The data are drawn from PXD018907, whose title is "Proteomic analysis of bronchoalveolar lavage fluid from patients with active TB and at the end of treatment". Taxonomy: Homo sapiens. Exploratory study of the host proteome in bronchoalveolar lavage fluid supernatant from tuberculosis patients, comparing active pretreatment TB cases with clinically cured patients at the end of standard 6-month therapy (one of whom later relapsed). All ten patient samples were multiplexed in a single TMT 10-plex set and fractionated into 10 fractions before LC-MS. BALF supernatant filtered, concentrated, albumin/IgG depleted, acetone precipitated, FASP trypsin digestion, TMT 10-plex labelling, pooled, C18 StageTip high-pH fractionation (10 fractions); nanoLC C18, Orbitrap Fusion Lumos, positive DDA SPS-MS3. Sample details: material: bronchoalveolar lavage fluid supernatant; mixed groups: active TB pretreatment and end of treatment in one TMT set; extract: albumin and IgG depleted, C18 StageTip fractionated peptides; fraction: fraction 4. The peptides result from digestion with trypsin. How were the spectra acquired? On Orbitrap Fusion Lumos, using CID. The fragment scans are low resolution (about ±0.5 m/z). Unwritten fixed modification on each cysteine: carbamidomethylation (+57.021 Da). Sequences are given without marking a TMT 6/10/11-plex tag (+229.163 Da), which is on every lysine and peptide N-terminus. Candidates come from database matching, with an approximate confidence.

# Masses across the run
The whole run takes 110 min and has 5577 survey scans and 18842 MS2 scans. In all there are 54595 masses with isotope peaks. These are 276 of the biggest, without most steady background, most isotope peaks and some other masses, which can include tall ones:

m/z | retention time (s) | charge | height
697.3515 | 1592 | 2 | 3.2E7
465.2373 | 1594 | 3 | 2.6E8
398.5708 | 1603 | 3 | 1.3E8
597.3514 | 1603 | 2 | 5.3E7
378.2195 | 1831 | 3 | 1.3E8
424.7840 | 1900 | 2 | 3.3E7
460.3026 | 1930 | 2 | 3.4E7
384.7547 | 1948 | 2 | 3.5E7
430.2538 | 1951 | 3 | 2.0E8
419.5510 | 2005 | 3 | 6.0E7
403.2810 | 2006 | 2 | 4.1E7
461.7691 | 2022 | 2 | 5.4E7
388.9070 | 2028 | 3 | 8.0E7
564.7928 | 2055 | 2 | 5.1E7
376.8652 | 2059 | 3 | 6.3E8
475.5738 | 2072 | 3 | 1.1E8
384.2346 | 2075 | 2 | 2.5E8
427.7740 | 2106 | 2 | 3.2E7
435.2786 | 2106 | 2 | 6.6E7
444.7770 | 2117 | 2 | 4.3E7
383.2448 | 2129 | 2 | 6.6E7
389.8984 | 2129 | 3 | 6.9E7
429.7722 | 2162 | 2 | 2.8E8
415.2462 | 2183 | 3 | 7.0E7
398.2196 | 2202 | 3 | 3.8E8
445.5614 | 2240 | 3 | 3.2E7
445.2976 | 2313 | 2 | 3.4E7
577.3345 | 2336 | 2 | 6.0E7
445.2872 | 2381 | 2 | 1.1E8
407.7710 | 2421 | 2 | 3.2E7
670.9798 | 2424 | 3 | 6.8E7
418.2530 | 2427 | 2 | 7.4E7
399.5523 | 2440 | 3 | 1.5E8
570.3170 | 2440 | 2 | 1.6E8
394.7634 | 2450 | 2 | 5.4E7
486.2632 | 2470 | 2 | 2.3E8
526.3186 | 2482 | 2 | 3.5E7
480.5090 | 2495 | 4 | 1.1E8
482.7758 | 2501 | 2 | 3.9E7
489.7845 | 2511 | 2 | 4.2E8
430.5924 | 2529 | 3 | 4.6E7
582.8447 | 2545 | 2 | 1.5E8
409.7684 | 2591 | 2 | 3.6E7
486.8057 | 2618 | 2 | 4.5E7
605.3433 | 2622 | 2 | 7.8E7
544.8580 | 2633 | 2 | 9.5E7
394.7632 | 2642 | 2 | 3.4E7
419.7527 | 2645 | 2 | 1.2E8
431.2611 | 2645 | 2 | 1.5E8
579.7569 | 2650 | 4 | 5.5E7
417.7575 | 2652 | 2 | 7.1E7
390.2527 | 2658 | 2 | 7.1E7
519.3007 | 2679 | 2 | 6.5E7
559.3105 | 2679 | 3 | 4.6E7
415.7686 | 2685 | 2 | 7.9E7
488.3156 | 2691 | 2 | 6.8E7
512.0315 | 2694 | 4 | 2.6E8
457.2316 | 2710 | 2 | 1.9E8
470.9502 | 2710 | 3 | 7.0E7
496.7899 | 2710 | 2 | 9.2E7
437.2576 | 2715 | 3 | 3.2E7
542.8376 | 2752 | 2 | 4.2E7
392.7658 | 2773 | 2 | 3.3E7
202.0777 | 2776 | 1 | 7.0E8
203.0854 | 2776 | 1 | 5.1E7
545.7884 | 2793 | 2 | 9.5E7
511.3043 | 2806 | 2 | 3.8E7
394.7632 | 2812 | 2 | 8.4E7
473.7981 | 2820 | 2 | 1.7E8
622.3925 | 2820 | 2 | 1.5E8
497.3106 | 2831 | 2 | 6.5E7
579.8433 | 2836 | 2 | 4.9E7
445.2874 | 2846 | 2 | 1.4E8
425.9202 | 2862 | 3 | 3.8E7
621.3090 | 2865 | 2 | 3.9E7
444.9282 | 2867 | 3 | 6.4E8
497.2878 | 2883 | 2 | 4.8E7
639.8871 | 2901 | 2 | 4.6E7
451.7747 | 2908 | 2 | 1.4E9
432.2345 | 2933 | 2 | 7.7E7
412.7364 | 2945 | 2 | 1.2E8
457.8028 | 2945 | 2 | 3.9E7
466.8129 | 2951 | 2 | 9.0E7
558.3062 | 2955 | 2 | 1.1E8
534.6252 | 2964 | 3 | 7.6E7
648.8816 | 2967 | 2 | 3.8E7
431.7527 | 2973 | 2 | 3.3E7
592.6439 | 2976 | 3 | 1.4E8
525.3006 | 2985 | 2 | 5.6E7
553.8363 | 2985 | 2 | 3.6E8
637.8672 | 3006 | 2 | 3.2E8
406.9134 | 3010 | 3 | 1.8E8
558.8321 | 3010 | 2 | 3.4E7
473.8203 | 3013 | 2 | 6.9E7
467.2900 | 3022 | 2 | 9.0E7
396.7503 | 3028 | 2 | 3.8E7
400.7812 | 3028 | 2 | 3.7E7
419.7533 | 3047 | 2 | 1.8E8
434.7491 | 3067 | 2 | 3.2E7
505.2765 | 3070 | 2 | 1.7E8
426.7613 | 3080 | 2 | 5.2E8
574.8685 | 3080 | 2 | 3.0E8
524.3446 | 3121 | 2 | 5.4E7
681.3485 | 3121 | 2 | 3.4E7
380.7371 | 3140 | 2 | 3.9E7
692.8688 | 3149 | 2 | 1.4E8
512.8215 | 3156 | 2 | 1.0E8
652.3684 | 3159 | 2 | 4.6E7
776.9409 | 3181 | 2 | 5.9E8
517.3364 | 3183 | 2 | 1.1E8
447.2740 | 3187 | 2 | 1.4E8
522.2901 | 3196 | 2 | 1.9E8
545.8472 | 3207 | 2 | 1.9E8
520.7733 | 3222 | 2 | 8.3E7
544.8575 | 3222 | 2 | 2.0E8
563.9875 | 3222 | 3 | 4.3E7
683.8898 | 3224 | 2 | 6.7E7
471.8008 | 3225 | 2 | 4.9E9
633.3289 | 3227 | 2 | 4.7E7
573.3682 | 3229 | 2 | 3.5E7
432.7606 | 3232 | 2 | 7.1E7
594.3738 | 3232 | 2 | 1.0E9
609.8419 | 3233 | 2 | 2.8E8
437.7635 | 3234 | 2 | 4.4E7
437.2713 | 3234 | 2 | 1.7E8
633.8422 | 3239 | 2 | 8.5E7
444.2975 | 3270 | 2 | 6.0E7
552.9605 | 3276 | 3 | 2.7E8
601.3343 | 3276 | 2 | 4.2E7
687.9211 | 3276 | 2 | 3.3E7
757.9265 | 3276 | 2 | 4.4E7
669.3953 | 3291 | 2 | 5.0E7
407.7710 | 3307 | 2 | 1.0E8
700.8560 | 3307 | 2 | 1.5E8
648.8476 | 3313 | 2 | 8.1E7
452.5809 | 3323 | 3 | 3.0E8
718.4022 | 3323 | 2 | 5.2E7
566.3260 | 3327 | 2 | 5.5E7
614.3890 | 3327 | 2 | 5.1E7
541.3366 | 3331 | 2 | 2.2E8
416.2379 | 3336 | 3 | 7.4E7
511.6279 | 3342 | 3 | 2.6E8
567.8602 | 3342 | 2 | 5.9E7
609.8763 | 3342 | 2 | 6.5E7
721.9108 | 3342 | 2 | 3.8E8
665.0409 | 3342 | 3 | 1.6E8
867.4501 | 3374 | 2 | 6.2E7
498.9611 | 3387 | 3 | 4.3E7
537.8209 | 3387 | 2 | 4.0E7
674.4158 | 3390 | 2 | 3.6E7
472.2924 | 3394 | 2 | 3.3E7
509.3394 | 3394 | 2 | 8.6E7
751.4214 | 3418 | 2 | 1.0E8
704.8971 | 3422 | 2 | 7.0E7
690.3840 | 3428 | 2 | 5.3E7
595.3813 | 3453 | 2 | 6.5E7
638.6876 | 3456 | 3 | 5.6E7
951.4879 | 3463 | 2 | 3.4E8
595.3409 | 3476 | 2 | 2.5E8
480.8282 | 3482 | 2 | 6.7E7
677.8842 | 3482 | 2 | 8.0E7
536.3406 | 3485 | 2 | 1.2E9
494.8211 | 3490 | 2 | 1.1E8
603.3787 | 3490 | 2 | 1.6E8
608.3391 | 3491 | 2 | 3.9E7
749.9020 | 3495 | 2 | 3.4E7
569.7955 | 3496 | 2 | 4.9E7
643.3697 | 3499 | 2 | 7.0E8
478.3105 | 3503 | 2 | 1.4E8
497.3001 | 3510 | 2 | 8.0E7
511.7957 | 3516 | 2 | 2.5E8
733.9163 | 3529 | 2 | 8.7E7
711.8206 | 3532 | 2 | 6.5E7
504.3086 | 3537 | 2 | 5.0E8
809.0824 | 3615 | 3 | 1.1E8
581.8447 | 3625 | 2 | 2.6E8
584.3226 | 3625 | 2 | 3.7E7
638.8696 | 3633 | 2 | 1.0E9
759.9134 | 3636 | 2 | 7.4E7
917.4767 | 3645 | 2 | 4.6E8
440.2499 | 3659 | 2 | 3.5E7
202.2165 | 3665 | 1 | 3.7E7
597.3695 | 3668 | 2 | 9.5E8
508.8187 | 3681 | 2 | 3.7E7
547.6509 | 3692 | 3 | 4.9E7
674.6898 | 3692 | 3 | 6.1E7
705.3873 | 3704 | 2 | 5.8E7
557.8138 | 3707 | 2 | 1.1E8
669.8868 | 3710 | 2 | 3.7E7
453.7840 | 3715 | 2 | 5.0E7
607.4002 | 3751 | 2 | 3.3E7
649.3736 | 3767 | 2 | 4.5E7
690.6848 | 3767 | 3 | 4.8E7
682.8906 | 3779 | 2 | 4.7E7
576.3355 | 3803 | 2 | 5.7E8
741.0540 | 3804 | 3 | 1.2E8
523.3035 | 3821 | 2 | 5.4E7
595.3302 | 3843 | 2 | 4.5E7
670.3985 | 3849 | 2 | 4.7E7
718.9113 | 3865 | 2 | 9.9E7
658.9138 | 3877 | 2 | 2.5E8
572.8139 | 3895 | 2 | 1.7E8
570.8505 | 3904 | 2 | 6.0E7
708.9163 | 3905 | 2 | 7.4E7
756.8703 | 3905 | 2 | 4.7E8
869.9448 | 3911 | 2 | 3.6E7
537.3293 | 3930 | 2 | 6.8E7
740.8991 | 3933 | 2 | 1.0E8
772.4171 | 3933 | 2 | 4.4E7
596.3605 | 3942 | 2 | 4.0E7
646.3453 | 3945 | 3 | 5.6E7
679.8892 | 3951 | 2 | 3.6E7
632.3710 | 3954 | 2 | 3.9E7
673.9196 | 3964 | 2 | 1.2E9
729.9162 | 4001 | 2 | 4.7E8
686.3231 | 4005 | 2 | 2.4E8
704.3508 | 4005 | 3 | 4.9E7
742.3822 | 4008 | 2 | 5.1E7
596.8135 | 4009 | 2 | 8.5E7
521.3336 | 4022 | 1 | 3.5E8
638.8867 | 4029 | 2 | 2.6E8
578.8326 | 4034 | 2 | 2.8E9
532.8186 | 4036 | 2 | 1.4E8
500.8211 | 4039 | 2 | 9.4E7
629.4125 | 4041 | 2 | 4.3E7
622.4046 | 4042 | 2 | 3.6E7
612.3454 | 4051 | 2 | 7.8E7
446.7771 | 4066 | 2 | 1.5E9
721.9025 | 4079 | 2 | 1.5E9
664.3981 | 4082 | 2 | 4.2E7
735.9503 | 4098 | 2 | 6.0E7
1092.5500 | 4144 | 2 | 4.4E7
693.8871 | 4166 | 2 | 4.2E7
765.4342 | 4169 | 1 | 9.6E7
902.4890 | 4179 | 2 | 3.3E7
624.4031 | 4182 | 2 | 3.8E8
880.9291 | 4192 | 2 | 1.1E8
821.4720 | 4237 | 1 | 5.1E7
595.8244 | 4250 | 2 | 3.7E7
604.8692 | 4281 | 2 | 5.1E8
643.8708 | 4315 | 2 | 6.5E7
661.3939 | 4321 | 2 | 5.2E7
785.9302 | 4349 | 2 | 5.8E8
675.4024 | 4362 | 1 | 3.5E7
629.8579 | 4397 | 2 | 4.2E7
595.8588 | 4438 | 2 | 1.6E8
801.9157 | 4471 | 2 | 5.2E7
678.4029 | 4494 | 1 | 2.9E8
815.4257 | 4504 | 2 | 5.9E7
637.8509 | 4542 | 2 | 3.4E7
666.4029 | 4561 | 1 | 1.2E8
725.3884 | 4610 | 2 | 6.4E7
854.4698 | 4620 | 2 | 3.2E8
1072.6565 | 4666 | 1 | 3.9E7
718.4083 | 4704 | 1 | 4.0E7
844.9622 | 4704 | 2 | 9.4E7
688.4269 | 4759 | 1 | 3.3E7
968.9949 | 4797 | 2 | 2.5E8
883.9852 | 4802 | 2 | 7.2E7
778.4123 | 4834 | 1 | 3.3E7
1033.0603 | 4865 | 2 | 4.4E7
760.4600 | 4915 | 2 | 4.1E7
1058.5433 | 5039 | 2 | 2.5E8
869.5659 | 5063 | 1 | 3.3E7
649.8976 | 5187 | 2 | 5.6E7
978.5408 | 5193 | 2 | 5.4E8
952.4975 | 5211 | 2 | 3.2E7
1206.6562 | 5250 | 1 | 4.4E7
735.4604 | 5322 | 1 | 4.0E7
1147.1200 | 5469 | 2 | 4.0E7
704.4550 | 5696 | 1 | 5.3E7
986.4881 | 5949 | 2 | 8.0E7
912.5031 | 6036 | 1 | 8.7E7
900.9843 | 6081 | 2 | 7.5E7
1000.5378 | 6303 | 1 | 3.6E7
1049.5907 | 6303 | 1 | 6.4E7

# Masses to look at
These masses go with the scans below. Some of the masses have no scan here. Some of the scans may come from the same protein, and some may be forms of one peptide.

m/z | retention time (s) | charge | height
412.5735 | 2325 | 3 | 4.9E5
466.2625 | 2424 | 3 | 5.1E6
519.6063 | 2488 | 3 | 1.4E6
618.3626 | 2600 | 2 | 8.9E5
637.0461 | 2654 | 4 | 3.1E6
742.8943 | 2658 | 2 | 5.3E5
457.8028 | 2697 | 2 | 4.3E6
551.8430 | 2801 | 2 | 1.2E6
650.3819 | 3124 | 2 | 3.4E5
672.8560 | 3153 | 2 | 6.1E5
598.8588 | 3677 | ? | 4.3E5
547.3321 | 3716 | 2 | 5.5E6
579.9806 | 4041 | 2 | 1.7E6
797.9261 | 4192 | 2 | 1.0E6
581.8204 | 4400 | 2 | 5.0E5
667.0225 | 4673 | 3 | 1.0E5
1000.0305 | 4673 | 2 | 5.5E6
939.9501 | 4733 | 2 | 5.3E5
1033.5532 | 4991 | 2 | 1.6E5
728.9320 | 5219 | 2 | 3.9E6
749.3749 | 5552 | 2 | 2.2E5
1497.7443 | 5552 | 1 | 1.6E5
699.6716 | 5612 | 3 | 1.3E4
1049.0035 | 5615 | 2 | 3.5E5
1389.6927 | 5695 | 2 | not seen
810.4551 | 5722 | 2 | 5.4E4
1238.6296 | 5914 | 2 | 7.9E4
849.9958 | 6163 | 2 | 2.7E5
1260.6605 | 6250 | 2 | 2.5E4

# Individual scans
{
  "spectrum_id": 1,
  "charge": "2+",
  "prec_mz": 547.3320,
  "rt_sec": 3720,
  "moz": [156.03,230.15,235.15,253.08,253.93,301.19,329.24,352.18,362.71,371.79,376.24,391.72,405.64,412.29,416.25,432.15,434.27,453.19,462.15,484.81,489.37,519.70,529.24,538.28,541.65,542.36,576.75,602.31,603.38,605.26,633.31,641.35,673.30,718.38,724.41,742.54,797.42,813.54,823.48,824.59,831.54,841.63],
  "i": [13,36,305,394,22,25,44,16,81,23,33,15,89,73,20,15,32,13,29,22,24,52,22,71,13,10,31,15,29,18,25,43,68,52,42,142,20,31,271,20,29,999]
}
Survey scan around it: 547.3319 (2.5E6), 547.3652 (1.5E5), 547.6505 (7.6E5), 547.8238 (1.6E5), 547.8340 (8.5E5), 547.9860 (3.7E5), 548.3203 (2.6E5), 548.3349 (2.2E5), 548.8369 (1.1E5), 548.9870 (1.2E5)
ID: ALQVTVPH 99%
Matched peaks: {"y1": 156.03, "y2": 253.08, "y3": 352.18, "b1": 301.19, "b3": 542.36, "b4": 641.35, "b5": 742.54, "b6": 841.63, "y2-H2O": 235.15, "b5-H2O": 724.41, "b6-H2O": 823.48, "a6": 813.54, "prec-H2O^2": 538.28}

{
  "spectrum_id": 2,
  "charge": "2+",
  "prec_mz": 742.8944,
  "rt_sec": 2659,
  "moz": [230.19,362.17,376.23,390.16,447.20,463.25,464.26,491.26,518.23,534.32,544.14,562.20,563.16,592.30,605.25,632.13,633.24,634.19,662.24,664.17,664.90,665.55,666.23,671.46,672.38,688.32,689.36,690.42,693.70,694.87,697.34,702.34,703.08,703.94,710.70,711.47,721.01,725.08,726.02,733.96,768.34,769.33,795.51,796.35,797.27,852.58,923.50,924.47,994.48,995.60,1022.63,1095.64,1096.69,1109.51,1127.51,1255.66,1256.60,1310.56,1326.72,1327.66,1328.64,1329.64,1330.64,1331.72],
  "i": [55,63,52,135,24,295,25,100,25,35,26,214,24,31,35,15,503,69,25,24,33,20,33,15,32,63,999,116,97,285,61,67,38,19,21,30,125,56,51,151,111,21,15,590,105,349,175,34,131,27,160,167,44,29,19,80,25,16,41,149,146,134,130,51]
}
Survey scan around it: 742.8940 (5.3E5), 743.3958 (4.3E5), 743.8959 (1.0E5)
ID: CTAAYPESK 99%
Matched peaks: {"y1": 376.23, "y3": 592.30, "y4": 689.36, "y5": 852.58, "y6": 923.50, "y7": 994.48, "y8": 1095.64, "b1": 390.16, "b2": 491.26, "b3": 562.20, "b4": 633.24, "b5": 796.35, "b7": 1022.63, "b8": 1109.51, "y4-H2O": 671.46, "y4-NH3": 672.38, "b3-H2O": 544.14, "a1": 362.17, "a3": 534.32, "a4": 605.25, "a5": 768.34, "y2 or a2": 463.25, "prec-H2O^2": 733.96, "b3 13C": 563.16, "b4 13C": 634.19, "y4 13C": 690.42, "b5 13C": 797.27, "y6 13C": 924.47, "y7 13C": 995.60, "y8 13C": 1096.69}

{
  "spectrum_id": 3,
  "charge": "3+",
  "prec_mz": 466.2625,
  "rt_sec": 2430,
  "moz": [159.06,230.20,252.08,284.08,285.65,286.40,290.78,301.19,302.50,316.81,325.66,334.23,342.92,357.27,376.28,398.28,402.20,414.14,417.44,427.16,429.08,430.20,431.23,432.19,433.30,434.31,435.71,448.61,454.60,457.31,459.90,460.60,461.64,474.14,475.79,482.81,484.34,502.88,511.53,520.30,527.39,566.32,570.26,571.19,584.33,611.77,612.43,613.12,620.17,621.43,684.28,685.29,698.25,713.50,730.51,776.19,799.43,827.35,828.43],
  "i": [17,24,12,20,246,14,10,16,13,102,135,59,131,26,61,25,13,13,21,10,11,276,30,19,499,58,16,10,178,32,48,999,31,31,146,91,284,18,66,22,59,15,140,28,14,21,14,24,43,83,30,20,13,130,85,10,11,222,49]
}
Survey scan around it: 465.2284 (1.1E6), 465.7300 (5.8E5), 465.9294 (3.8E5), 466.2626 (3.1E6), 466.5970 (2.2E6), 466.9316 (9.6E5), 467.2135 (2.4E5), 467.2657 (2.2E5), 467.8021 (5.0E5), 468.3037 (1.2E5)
ID: AEPWNHGK 99%
Matched peaks: {"y1": 376.28, "y2": 433.30, "y3": 570.26, "y3^2": 285.65, "y4": 684.28, "y4^2": 342.92, "y6^2": 484.34, "b2": 430.20, "b3": 527.39, "b4": 713.50, "b4^2": 357.27, "b5": 827.35, "b6^2": 482.81, "b7^2": 511.53, "prec-H2O^3": 460.60, "b2 13C": 431.23, "y2 13C": 434.31, "y3 13C": 571.19, "b5 13C": 828.43}

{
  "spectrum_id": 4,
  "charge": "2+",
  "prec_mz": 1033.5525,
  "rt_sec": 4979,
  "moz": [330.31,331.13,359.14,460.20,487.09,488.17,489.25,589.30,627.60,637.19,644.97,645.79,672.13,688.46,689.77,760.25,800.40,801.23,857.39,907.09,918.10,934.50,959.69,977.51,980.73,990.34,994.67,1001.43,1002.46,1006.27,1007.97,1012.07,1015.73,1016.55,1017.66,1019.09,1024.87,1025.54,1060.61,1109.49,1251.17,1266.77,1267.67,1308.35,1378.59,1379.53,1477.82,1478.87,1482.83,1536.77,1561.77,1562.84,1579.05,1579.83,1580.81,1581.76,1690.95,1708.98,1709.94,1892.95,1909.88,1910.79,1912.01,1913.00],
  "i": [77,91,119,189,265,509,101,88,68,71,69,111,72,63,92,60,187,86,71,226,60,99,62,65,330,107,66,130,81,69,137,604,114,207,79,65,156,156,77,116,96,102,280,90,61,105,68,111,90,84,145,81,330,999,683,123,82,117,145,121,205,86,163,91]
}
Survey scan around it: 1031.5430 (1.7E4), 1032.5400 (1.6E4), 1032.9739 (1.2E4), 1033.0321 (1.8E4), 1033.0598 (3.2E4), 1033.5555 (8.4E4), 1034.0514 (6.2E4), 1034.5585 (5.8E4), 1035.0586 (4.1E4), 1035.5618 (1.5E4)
ID: QEPSQ(+0.98)GTTTFAVTSILR 90%
Matched peaks: {"y4": 488.17, "y5": 589.30, "y6": 688.46, "y12": 1266.77, "y14": 1482.83, "y15": 1579.83, "y16": 1708.98, "b2": 487.09, "b5": 800.40, "b6": 857.39, "b11": 1378.59, "b12": 1477.82, "b13": 1579.05, "y16-H2O": 1690.95, "a1": 330.31, "b13-NH3 or y15-H2O": 1561.77, "prec-H2O^2": 1024.87, "y4 13C": 489.25, "b5 13C": 801.23, "y15 13C": 1580.81, "y16 13C": 1709.94}

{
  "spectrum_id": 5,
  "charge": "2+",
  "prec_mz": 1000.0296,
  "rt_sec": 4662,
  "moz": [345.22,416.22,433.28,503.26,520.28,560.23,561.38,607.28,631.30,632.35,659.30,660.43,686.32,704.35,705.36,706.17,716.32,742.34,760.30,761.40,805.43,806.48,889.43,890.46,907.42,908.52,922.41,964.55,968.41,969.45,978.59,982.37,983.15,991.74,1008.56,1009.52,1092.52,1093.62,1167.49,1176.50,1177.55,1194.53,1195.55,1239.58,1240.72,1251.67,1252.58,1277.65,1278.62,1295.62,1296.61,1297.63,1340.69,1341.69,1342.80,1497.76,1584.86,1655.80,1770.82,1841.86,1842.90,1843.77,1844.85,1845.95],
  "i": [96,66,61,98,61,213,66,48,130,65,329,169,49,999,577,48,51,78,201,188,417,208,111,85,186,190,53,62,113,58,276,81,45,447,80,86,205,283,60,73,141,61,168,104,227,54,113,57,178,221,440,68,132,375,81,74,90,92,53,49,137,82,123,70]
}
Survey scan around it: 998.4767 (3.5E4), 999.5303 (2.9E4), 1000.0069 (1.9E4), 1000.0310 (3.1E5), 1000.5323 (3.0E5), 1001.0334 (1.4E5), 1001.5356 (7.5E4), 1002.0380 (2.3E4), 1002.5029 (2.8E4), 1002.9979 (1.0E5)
ID: DASGVTFTWTPSSGK 99%
Matched peaks: {"y2": 433.28, "y3": 520.28, "y4": 607.28, "y5": 704.35, "y6": 805.43, "y8": 1092.52, "y9": 1239.58, "y10": 1340.69, "b1": 345.22, "b3": 503.26, "b4": 560.23, "b5": 659.30, "b6": 760.30, "b7": 907.42, "b8": 1008.56, "b9": 1194.53, "b10": 1295.62, "y5-H2O": 686.32, "b6-H2O": 742.34, "b7-H2O": 889.43, "b9-H2O": 1176.50, "b10-H2O": 1277.65, "a5": 631.30, "b4 13C": 561.38, "b5 13C": 660.43, "y5 13C": 705.36, "y6 13C": 806.48}

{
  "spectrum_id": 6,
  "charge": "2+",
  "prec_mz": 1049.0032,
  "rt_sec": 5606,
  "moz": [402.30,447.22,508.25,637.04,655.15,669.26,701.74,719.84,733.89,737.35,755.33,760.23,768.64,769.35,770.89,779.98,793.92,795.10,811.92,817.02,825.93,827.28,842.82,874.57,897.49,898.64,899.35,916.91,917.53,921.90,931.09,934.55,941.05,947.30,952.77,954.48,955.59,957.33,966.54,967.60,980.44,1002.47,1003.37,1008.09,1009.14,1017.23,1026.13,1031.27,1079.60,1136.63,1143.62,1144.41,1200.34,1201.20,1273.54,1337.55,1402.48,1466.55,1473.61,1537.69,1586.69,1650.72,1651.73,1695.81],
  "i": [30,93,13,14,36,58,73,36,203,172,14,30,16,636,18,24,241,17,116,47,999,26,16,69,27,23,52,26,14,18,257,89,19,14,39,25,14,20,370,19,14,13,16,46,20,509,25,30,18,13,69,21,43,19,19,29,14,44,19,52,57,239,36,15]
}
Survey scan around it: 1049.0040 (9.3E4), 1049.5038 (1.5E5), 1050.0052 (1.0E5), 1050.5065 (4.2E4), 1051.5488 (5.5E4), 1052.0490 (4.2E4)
ID: GDTFSCM(+15.99)VGHEALPLAF 99%
Matched peaks: {"y4": 447.22, "y9": 954.48, "b2": 402.30, "b5": 737.35, "b8": 1143.62, "b10": 1337.55, "b10^2": 669.26, "b11": 1466.55, "b11^2": 733.89, "b12": 1537.69, "b12^2": 769.35, "b13": 1650.72, "b13^2": 825.93, "b14^2": 874.57, "b15^2": 931.09, "b16^2": 966.54, "y9 13C": 955.59, "b13 13C": 1651.73}

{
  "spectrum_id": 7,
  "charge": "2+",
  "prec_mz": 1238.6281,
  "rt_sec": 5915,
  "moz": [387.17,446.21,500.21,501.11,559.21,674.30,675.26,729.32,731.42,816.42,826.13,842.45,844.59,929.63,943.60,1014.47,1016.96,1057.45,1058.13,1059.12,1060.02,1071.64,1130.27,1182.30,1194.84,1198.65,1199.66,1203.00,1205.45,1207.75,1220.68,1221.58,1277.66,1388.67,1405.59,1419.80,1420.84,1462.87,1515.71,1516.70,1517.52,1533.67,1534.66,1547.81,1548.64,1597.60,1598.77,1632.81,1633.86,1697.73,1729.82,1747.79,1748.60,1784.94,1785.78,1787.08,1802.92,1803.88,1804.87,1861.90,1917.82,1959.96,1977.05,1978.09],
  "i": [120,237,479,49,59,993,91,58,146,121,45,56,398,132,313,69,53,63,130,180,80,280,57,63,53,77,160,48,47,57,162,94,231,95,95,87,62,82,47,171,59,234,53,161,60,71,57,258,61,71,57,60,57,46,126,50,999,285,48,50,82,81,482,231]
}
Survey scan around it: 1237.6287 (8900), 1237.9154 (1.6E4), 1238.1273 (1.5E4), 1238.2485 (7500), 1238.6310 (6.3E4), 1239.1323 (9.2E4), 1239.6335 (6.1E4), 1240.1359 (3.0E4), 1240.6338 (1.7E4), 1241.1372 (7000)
ID: TDLDGLVQQGYQSLNDIPDR 99%
Matched peaks: {"y3": 387.17, "y4": 500.21, "y6": 729.32, "y7": 842.45, "y8": 929.63, "y9": 1057.45, "y10": 1220.68, "y11": 1277.66, "y12": 1405.59, "y13": 1533.67, "y14": 1632.81, "y16": 1802.92, "y17": 1917.82, "b2": 446.21, "b3": 559.21, "b4": 674.30, "b5": 731.42, "b6": 844.59, "b7": 943.60, "b8": 1071.64, "b9": 1199.66, "b11": 1419.80, "b12": 1547.81, "b14": 1747.79, "b15": 1861.90, "b16": 1977.05, "y12-NH3": 1388.67, "y13-H2O": 1515.71, "y13-NH3": 1516.70, "y16-H2O": 1784.94, "y16-NH3": 1785.78, "b14-H2O": 1729.82, "b16-NH3": 1959.96, "a6": 816.42, "y4 13C": 501.11, "b4 13C": 675.26, "y10 13C": 1221.58, "b11 13C": 1420.84, "y13-NH3 13C": 1517.52, "y13 13C": 1534.66, "b12 13C": 1548.64, "y14 13C": 1633.86, "b14 13C": 1748.60, "y16 13C": 1803.88, "b16 13C": 1978.09}

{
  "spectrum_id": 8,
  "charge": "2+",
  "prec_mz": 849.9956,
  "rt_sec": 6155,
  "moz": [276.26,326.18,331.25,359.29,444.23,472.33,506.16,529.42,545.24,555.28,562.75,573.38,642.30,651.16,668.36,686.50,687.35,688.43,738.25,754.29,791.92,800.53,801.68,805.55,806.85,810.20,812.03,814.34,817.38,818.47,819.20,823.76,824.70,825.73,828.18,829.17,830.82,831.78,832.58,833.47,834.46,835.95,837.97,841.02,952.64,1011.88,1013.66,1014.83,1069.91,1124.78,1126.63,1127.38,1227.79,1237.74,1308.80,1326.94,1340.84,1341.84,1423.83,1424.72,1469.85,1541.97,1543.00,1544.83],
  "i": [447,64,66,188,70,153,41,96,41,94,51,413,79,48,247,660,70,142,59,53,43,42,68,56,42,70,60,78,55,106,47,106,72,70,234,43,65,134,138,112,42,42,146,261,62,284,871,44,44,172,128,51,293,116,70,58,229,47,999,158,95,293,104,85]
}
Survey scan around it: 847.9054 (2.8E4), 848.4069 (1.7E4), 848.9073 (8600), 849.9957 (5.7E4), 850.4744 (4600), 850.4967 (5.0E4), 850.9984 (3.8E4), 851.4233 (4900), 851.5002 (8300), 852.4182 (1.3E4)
ID: ELTLPVELLADTR 99%
Matched peaks: {"y2": 276.26, "y6": 688.43, "y7": 817.38, "y9": 1013.66, "y10": 1126.63, "y11": 1227.79, "y12": 1340.84, "b1": 359.29, "b2": 472.33, "b3": 573.38, "b4": 686.50, "b8": 1124.78, "b9": 1237.74, "b10": 1308.80, "b11": 1423.83, "y7-NH3": 800.53, "b4-H2O": 668.36, "a1": 331.25, "prec-H2O^2": 841.02, "b4 13C": 687.35, "y9 13C": 1014.83, "y12 13C": 1341.84, "b11 13C": 1424.72}

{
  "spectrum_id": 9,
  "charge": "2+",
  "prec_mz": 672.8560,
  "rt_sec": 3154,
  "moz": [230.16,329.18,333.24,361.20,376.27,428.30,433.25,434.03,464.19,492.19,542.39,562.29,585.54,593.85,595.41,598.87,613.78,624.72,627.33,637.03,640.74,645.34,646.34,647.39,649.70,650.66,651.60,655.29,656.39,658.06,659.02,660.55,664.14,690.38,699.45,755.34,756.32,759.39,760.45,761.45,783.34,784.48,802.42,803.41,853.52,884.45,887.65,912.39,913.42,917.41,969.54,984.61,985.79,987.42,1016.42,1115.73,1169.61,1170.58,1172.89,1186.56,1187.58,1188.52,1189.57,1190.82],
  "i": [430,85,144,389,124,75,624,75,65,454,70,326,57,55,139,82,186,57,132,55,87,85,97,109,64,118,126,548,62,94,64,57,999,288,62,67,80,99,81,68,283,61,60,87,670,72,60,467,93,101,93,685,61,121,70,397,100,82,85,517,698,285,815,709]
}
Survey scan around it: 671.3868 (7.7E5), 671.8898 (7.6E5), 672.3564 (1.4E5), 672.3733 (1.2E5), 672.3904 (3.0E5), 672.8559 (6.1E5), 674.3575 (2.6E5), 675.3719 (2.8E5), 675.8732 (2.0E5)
ID: MMYQEGK 99%
Matched peaks: {"y1": 376.27, "y2": 433.25, "y3": 562.29, "y4": 690.38, "y5": 853.52, "y6": 984.61, "b1": 361.20, "b2": 492.19, "b3": 655.29, "b4": 783.34, "b5": 912.39, "b6": 969.54, "a1": 333.24, "a2": 464.19, "a3": 627.33, "a4": 755.34, "a5": 884.45, "prec-H2O^2": 664.14, "b3 13C": 656.39, "b4 13C": 784.48, "b5 13C": 913.42, "y6 13C": 985.79}

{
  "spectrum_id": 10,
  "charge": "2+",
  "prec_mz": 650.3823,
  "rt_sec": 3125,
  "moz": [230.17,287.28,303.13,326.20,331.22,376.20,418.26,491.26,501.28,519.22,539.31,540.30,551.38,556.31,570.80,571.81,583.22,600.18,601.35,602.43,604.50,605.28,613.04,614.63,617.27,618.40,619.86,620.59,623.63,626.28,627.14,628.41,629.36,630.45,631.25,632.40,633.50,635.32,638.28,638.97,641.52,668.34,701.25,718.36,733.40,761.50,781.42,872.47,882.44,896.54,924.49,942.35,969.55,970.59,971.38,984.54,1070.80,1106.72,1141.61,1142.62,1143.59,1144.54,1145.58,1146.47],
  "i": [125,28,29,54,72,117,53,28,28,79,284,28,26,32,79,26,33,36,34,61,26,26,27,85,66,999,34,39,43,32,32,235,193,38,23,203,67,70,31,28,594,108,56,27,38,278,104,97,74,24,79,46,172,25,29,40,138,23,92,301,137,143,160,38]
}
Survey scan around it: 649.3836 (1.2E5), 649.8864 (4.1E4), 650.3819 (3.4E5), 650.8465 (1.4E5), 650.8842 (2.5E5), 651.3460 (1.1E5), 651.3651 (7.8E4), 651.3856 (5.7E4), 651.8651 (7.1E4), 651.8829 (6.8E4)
ID: TSTLEYK 99%
Matched peaks: {"y1": 376.20, "y2": 539.31, "y3": 668.34, "y4": 781.42, "y5": 882.44, "y6": 969.55, "b1": 331.22, "b2": 418.26, "b3": 519.22, "b4": 632.40, "b5": 761.50, "b6": 924.49, "b3-H2O": 501.28, "a1": 303.13, "a3": 491.26, "a5": 733.40, "prec-H2O^2": 641.52, "y2 13C": 540.30, "b4 13C": 633.50, "y6 13C": 970.59}

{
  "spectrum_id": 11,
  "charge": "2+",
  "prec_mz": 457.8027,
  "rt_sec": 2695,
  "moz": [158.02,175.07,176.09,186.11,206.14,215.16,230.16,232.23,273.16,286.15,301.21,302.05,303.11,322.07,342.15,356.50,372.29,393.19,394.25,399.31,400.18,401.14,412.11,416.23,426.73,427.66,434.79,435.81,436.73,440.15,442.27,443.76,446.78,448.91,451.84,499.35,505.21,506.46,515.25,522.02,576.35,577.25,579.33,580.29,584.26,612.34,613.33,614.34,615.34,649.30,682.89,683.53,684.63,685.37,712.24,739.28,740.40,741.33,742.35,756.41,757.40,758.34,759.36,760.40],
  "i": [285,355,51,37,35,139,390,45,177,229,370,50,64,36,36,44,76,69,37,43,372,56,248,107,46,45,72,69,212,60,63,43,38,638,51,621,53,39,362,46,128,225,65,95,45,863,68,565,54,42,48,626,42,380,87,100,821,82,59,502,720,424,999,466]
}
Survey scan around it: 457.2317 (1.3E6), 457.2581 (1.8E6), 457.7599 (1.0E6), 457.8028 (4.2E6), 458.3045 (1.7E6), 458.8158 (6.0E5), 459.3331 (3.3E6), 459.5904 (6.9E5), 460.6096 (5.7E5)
ID: AVVIAGR 99%
Matched peaks: {"y1": 175.07, "y2": 232.23, "y3": 303.11, "y4": 416.23, "y5": 515.25, "y6": 614.34, "b1": 301.21, "b2": 400.18, "b3": 499.35, "b4": 612.34, "b5": 683.53, "b6": 740.40, "y1-NH3": 158.02, "y3-NH3": 286.15, "a1": 273.16, "a2": 372.29, "prec-H2O^2": 448.91, "b2 13C": 401.14, "b4 13C": 613.33, "y6 13C": 615.34, "b5 13C": 684.63, "b6 13C": 741.33}

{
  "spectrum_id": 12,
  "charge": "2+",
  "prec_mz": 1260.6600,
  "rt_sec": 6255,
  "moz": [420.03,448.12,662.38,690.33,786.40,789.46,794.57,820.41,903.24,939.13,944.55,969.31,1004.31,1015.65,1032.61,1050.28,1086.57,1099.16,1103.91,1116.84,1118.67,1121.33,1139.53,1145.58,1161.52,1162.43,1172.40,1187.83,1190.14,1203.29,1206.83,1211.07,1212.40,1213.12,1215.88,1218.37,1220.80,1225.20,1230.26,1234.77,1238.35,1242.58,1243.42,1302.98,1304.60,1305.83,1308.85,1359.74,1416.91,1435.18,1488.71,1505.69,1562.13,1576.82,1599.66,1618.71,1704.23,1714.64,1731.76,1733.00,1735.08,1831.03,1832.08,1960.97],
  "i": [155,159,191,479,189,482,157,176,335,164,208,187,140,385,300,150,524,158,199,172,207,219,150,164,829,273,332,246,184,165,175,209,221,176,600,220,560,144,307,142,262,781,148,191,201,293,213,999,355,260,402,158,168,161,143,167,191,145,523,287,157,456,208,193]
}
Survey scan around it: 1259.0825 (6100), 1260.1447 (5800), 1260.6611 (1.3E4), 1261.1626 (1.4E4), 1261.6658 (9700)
ID: AFLEVNEEGSEAAASTAVVIAGR 99%
Matched peaks: {"y8": 786.40, "y10": 944.55, "y11": 1015.65, "y12": 1086.57, "y13": 1215.88, "y15": 1359.74, "y16": 1488.71, "y18": 1731.76, "y19": 1831.03, "b2": 448.12, "b4": 690.33, "b5": 789.46, "b6": 903.24, "b7": 1032.61, "b8": 1161.52, "b9": 1218.37, "b10": 1305.83, "b12": 1505.69, "b13": 1576.82, "a4": 662.38, "b8 13C": 1162.43, "y19 13C": 1832.08}

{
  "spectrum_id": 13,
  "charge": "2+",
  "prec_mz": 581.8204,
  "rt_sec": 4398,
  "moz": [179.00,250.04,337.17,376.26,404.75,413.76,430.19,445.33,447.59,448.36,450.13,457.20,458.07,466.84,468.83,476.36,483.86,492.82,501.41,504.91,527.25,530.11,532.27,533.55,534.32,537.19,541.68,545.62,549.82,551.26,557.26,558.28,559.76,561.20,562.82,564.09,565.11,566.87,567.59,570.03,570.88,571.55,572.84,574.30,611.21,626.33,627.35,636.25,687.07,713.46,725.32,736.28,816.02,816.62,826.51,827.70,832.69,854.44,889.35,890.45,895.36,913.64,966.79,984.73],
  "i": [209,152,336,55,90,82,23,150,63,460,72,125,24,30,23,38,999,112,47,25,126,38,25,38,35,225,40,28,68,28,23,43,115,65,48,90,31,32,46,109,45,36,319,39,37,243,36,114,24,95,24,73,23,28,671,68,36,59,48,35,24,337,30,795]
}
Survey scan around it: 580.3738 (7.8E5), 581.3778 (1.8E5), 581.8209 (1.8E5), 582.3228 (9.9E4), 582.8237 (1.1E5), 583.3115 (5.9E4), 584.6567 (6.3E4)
ID: TPVVSISAC 99%
Matched peaks: {"y1": 179.00, "y2": 250.04, "y3": 337.17, "y4": 450.13, "y5": 537.19, "y6": 636.25, "b3": 527.25, "b4": 626.33, "b5": 713.46, "b6": 826.51, "b7": 913.64, "b8": 984.73, "prec-H2O^2": 572.84, "b4 13C": 627.35, "b6 13C": 827.70}

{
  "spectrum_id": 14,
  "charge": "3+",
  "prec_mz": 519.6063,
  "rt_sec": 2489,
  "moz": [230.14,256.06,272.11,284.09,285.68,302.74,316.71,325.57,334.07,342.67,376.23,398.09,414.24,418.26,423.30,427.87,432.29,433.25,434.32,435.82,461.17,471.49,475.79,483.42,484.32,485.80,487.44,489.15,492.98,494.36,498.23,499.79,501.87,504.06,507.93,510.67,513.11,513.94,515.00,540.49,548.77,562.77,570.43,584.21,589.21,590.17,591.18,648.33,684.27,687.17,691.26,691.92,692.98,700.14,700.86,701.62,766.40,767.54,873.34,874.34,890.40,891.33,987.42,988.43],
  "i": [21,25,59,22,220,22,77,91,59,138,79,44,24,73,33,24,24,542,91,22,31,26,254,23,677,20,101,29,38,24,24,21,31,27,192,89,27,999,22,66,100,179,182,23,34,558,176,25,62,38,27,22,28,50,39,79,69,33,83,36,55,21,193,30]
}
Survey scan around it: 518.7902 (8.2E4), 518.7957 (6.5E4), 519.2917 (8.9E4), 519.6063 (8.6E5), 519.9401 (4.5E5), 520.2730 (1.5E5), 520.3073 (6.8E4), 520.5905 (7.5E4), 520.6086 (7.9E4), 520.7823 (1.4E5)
Relative to scan 3, this peptide measures about 160.03 Da heavier. Shared peaks include scan 3's y1, y2, y3, y3^2, y4, y4^2 and y6^2. Shifted by that mass, divided by the ion's charge: scan 3's b2 to 590.17 (b3 here), b4 to 873.34 (b5 here), b5 to 987.42 (b6 here), b6^2 to 562.77 (b7^2 here).
ID: CAEPWNHGK 99%
Matched peaks: {"y1": 376.23, "y2": 433.25, "y3": 570.43, "y3^2": 285.68, "y4": 684.27, "y4^2": 342.67, "y5^2": 435.82, "y6^2": 484.32, "y7^2": 548.77, "b2": 461.17, "b3": 590.17, "b5": 873.34, "b6": 987.42, "b7^2": 562.77, "prec-H2O^3": 513.94, "y2 13C": 434.32, "b5 13C": 874.34, "b6 13C": 988.43}

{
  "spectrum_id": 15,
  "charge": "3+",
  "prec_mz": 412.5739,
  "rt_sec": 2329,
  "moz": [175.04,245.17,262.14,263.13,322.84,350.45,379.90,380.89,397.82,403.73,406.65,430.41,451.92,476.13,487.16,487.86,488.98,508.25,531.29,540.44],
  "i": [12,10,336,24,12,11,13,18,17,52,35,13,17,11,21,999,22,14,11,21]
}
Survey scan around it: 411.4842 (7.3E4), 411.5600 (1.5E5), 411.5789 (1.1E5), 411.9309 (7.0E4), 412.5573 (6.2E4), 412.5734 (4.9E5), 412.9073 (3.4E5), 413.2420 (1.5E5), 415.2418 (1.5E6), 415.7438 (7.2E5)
ID: RFQVVDSR 75%
Matched peaks: {"y2": 262.14, "b6^2": 487.86, "prec-H2O^3": 406.65}

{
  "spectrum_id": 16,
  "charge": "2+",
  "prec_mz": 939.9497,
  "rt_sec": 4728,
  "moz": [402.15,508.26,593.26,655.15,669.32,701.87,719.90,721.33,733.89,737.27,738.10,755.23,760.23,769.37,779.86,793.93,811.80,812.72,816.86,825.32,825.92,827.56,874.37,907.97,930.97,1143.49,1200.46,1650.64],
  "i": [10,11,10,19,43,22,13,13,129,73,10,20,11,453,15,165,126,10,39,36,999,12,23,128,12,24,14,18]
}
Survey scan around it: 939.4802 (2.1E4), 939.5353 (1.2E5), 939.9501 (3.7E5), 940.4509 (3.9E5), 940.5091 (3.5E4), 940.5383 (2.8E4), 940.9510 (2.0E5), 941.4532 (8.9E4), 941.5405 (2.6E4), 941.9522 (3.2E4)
Relative to scan 6, the neutral mass is about 218.11 Da lighter. Recurring here: that scan's b5, b8, b10^2, b11^2, b12^2, b13, b13^2 and b14^2.
ID: GDTFSCM(+15.99)VGHEALPL 99%
Matched peaks: {"b2": 402.15, "b5": 737.27, "b8": 1143.49, "b9": 1200.46, "b10^2": 669.32, "b11^2": 733.89, "b12^2": 769.37, "b13": 1650.64, "b13^2": 825.92, "b14^2": 874.37, "b13-H2O^2": 816.86, "b5 13C": 738.10}

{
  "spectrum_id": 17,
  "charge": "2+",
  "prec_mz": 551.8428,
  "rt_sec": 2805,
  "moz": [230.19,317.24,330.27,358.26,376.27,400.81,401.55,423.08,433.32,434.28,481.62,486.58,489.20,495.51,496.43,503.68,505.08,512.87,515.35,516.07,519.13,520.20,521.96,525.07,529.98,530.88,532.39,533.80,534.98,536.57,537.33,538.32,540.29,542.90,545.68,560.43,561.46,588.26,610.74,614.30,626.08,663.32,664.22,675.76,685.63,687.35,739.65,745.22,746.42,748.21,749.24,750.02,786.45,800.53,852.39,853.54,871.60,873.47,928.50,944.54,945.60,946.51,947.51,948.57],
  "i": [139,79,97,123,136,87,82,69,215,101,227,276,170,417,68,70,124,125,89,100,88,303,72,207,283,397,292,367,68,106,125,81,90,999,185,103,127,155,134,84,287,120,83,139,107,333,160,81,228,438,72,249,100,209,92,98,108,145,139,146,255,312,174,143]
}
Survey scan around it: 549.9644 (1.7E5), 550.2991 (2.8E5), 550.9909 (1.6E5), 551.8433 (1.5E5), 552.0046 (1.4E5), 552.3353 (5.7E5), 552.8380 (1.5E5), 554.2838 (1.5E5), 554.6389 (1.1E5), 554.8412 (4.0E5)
Relative to scan 11, the neutral mass is about 188.08 Da heavier. Recurring here: scan 11's y5 and y6. Shifted by that mass: scan 11's b1 to 489.20 (b3 here), b2 to 588.26 (b4 here), b3 to 687.35 (b5 here), b4 to 800.53 (b6 here), b5 to 871.60 (b7 here).
ID: STAVVIAGR 99%
Matched peaks: {"y5": 515.35, "y6": 614.30, "y8": 786.45, "b1": 317.24, "b3": 489.20, "b4": 588.26, "b5": 687.35, "b6": 800.53, "b7": 871.60, "b8": 928.50, "b7-H2O": 853.54, "prec-H2O^2": 542.90}

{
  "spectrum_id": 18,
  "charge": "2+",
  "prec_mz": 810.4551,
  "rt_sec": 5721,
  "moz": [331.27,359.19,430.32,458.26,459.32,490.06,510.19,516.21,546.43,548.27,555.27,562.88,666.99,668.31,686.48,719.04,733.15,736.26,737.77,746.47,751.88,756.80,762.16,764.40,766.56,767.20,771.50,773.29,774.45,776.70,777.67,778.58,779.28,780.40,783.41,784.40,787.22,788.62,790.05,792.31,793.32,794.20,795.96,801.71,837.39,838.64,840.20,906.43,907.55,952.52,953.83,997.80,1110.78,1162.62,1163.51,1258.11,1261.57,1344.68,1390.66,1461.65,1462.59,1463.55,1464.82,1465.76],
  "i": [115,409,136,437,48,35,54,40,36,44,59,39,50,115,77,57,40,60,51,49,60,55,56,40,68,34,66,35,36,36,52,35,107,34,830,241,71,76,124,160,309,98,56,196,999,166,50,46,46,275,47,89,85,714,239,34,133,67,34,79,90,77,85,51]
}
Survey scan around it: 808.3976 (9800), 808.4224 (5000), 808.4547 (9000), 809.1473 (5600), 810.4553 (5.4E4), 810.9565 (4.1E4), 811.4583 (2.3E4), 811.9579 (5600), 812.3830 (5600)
ID: EVPLN(+0.98)TIIFMGR 99%
Matched peaks: {"y4": 510.19, "y6": 736.26, "y7": 837.39, "y8": 952.52, "y10": 1162.62, "y11": 1261.57, "b1": 359.19, "b2": 458.26, "b3": 555.27, "b4": 668.31, "b5": 783.41, "b7": 997.80, "b8": 1110.78, "b5-NH3": 766.56, "a1": 331.27, "a2": 430.32, "prec-H2O^2": 801.71, "b2 13C": 459.32, "b5 13C": 784.40, "y10 13C": 1163.51}

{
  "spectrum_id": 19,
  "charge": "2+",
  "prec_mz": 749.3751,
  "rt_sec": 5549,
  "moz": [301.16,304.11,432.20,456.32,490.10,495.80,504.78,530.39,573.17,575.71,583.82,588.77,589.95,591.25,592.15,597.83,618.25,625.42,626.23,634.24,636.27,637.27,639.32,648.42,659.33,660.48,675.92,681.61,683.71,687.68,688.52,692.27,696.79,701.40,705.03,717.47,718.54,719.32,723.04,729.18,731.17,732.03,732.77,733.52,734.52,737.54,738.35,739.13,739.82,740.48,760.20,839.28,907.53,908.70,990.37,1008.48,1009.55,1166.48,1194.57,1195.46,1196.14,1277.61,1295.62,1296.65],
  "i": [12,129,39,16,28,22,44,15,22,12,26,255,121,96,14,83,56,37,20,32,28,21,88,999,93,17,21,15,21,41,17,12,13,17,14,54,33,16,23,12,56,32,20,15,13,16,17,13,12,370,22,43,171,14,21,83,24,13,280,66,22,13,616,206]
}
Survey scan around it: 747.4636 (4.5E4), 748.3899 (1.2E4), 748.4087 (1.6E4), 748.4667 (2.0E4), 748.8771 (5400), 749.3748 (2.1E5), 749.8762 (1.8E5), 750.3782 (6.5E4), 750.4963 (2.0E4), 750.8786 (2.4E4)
Against scan 5, this peptide measures about 501.31 Da lighter. Shared peaks include that scan's b5, b7, b8, b9 and b10. Shifted by that mass: scan 5's y6 to 304.11 (y3 here), y8 to 591.25 (y5 here), y10 to 839.28 (y7 here).
ID: DASGVTFTWTPS 99%
Matched peaks: {"y3": 304.11, "y4": 490.10, "y5": 591.25, "y7": 839.28, "b5": 659.33, "b7": 907.53, "b8": 1008.48, "b9": 1194.57, "b10": 1295.62, "y5-H2O": 573.17, "b8-H2O": 990.37, "prec-H2O^2": 740.48, "y5 13C": 592.15, "b5 13C": 660.48, "b7 13C": 908.70, "b8 13C": 1009.55, "b9 13C": 1195.46, "b10 13C": 1296.65}

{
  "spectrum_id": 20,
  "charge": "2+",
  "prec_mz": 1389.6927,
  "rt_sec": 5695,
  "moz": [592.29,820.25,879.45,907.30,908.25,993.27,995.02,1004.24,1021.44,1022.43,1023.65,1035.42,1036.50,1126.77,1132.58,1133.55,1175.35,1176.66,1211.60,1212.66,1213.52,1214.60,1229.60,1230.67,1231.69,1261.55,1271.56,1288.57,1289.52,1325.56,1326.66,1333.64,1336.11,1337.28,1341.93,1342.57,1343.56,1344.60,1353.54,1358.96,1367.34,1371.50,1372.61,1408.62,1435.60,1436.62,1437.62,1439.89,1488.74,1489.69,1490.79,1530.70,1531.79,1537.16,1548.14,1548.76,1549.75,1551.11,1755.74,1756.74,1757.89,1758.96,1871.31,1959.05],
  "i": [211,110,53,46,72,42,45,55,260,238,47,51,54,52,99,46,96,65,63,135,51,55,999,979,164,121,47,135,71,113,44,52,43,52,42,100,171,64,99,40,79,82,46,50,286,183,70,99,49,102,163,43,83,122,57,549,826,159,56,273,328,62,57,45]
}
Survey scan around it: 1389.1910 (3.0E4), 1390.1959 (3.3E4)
ID: SCDVESNPGIFLPPGTQAEFNLR as its M+1 isotope 75%; or SCDVESNPGIFLPPGTQAEFN(+0.98)LR 15%; or SCDVESNPGIFLPPGTQ(+0.98)AEFNLR 10%
Either deamidation, or the instrument picked a heavier isotope.
Matched peaks (first sequence): {"y9": 1035.42, "y10": 1132.58, "y11": 1229.60, "y12": 1342.57, "y13": 1489.69, "y16": 1756.74, "b3": 592.29, "b5": 820.25, "b6": 907.30, "b7": 1021.44, "b9": 1175.35, "b10": 1288.57, "b11": 1435.60, "b12": 1548.76, "y11-H2O": 1211.60, "y11-NH3": 1212.66, "y12-NH3": 1325.56, "b7-NH3": 1004.24, "b10-NH3": 1271.56, "b12-H2O": 1530.70, "b12-NH3": 1531.79, "y10 13C": 1133.55, "y11-NH3 13C": 1213.52, "b10 13C": 1289.52, "y12-NH3 13C": 1326.66, "b11 13C": 1436.62, "y16 13C": 1757.89}

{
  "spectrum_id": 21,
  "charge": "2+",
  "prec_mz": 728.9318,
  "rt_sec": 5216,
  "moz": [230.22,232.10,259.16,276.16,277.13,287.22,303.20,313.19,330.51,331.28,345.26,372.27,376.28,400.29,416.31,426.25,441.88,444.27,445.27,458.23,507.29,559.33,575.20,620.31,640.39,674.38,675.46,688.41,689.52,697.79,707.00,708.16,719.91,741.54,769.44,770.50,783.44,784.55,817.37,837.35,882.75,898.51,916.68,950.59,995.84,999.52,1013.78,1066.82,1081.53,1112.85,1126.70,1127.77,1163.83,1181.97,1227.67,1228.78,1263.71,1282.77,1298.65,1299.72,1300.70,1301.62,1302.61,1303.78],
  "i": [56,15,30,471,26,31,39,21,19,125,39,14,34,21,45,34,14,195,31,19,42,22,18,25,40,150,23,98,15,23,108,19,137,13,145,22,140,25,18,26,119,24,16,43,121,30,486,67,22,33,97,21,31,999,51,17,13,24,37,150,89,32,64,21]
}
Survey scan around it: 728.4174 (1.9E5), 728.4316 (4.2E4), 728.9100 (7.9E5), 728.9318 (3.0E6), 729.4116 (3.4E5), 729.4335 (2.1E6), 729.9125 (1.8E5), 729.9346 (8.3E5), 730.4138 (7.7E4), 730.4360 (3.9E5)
Compared with scan 8, the neutral mass is about 242.13 Da lighter. Shared peaks include scan 8's y2, y6, y9 and y10. Moved by the same mass: that scan's b3 to 331.28 (b1 here), b4 to 444.27 (b2 here), b8 to 882.75 (b6 here), b9 to 995.84 (b7 here), b10 to 1066.82 (b8 here).
ID: TLPVELLADTR 99%
Matched peaks: {"y2": 276.16, "y6": 688.41, "y9": 1013.78, "y9^2": 507.29, "y10": 1126.70, "b1": 331.28, "b2": 444.27, "b4": 640.39, "b5": 769.44, "b6": 882.75, "b7": 995.84, "b8": 1066.82, "b9": 1181.97, "b10": 1282.77, "y2-NH3": 259.16, "y8-H2O": 898.51, "b2-H2O": 426.25, "b9-H2O": 1163.83, "a1": 303.20, "a2": 416.31, "prec-H2O^2": 719.91, "y6 13C": 689.52, "b5 13C": 770.50, "y10 13C": 1127.77}

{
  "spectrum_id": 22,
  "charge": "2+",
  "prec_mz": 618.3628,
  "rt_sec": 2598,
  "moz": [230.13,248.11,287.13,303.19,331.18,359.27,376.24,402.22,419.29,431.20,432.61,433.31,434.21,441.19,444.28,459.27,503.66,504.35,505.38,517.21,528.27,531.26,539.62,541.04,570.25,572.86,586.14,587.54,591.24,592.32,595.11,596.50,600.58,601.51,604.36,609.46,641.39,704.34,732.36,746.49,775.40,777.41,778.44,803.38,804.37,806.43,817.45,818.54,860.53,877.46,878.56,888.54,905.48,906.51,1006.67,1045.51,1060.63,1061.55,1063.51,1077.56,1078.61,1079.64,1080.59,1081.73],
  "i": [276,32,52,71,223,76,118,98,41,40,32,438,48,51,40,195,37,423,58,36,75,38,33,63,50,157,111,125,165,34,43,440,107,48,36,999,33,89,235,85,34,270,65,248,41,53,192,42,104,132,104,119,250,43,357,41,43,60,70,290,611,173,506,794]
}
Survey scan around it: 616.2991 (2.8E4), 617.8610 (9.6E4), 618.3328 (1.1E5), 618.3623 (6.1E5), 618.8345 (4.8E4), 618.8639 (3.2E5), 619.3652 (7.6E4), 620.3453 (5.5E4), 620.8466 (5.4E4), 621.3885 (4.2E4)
ID: TQCLAGK 95%
Matched peaks: {"y1": 376.24, "y2": 433.31, "y3": 504.35, "y5": 777.41, "y6": 905.48, "b1": 331.18, "b2": 459.27, "b4": 732.36, "b5": 803.38, "b6": 860.53, "y1-NH3": 359.27, "y6-NH3": 888.54, "b2-H2O": 441.19, "a1": 303.19, "a2": 431.20, "a3": 591.24, "a4": 704.34, "a5": 775.40, "prec-H2O^2": 609.46, "y2 13C": 434.21, "y3 13C": 505.38, "y5 13C": 778.44, "b5 13C": 804.37, "y6 13C": 906.51}

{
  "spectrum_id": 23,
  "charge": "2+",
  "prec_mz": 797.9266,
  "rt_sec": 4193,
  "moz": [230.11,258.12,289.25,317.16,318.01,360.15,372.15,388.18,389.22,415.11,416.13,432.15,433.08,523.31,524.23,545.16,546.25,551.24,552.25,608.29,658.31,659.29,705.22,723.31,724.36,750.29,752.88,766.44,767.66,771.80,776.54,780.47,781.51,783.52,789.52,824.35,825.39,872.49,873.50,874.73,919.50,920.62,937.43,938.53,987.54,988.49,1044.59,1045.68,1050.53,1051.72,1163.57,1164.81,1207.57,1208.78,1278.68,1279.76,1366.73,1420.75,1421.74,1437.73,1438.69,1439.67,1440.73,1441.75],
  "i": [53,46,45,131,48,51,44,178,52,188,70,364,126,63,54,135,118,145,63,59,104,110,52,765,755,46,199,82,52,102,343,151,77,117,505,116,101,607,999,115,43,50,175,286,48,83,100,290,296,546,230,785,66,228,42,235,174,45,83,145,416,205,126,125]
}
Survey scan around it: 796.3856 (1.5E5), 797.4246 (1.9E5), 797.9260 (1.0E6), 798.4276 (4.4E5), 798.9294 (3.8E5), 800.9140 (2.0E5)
ID: SAYGDTIIIPCR 99%
Matched peaks: {"y3": 432.15, "y4": 545.16, "y5": 658.31, "y7": 872.49, "y8": 987.54, "y9": 1044.59, "y10": 1207.57, "y11": 1278.68, "b1": 317.16, "b2": 388.18, "b3": 551.24, "b4": 608.29, "b5": 723.31, "b6": 824.35, "b7": 937.43, "b8": 1050.53, "b9": 1163.57, "b11": 1420.75, "y3-NH3": 415.11, "b5-H2O": 705.22, "b7-H2O": 919.50, "a1": 289.25, "a2": 360.15, "a3": 523.31, "b2 13C": 389.22, "y3-NH3 13C": 416.13, "y3 13C": 433.08, "b3 13C": 552.25}

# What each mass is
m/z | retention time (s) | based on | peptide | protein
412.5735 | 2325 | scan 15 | RFQVVDSR (uncertain) | MPST, if the peptide is right
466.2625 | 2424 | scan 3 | AEPWNHGK | IGHA1
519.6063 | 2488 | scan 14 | CAEPWNHGK | IGHA1
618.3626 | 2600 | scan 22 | TQCLAGK | IGHA1
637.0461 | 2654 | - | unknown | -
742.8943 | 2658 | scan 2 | CTAAYPESK | IGHA1
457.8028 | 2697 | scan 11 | AVVIAGR | SERPINC1
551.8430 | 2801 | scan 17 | STAVVIAGR | SERPINC1
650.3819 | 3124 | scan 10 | TSTLEYK | ALCAM
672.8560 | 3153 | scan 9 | MMYQEGK | SERPINC1
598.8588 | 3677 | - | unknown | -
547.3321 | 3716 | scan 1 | ALQVTVPH | BPIFB2
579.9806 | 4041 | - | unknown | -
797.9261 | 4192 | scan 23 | SAYGDTIIIPCR | ALCAM
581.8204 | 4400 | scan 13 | TPVVSISAC | BPIFB2
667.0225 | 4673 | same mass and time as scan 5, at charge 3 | DASGVTFTWTPSSGK | IGHA1
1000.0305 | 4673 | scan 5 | DASGVTFTWTPSSGK | IGHA1
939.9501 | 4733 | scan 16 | GDTFSCM(+15.99)VGHEALPL | IGHA1
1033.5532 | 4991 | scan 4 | QEPSQ(+0.98)GTTTFAVTSILR | IGHA1
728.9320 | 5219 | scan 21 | TLPVELLADTR | BPIFB2
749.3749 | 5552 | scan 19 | DASGVTFTWTPS | IGHA1
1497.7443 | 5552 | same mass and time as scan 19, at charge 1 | DASGVTFTWTPS | IGHA1
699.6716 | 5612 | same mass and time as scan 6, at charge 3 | GDTFSCM(+15.99)VGHEALPLAF | IGHA1
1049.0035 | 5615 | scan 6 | GDTFSCM(+15.99)VGHEALPLAF | IGHA1
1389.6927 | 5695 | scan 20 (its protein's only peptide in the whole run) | SCDVESNPGIFLPPGTQAEFNLR as its M+1 isotope (uncertain) | SHBG (rests on one peptide)
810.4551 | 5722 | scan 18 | EVPLN(+0.98)TIIFMGR | SERPINC1
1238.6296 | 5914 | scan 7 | TDLDGLVQQGYQSLNDIPDR | PROM1
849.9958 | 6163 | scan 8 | ELTLPVELLADTR | BPIFB2
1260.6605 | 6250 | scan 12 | AFLEVNEEGSEAAASTAVVIAGR | SERPINC1

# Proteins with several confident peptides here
- Scans 1, 8, 13 and 21: 4 peptides of BPI fold-containing family B member 2 (BPIFB2, Q8N4F0). These scans cover residues 48-55, 109-121 and 129-137 of its 458 residues.
- Scans 2, 3, 4, 5, 6, 14, 16, 19 and 22: 9 peptides of Immunoglobulin heavy constant alpha 1 (IGHA1, P01876). These scans cover residues 75-81, 154-168, 192-200, 204-212, 283-299 and 308-324 of its 398 residues.
- Scans 9, 11, 12, 17 and 18: 5 peptides of Antithrombin-III (SERPINC1, P01008). These scans cover residues 283-289, 403-425 and 446-457 of its 464 residues.
- Scans 10 and 23: 2 peptides of CD166 antigen (ALCAM, Q13740). These scans cover residues 33-44 and 202-208 of its 583 residues.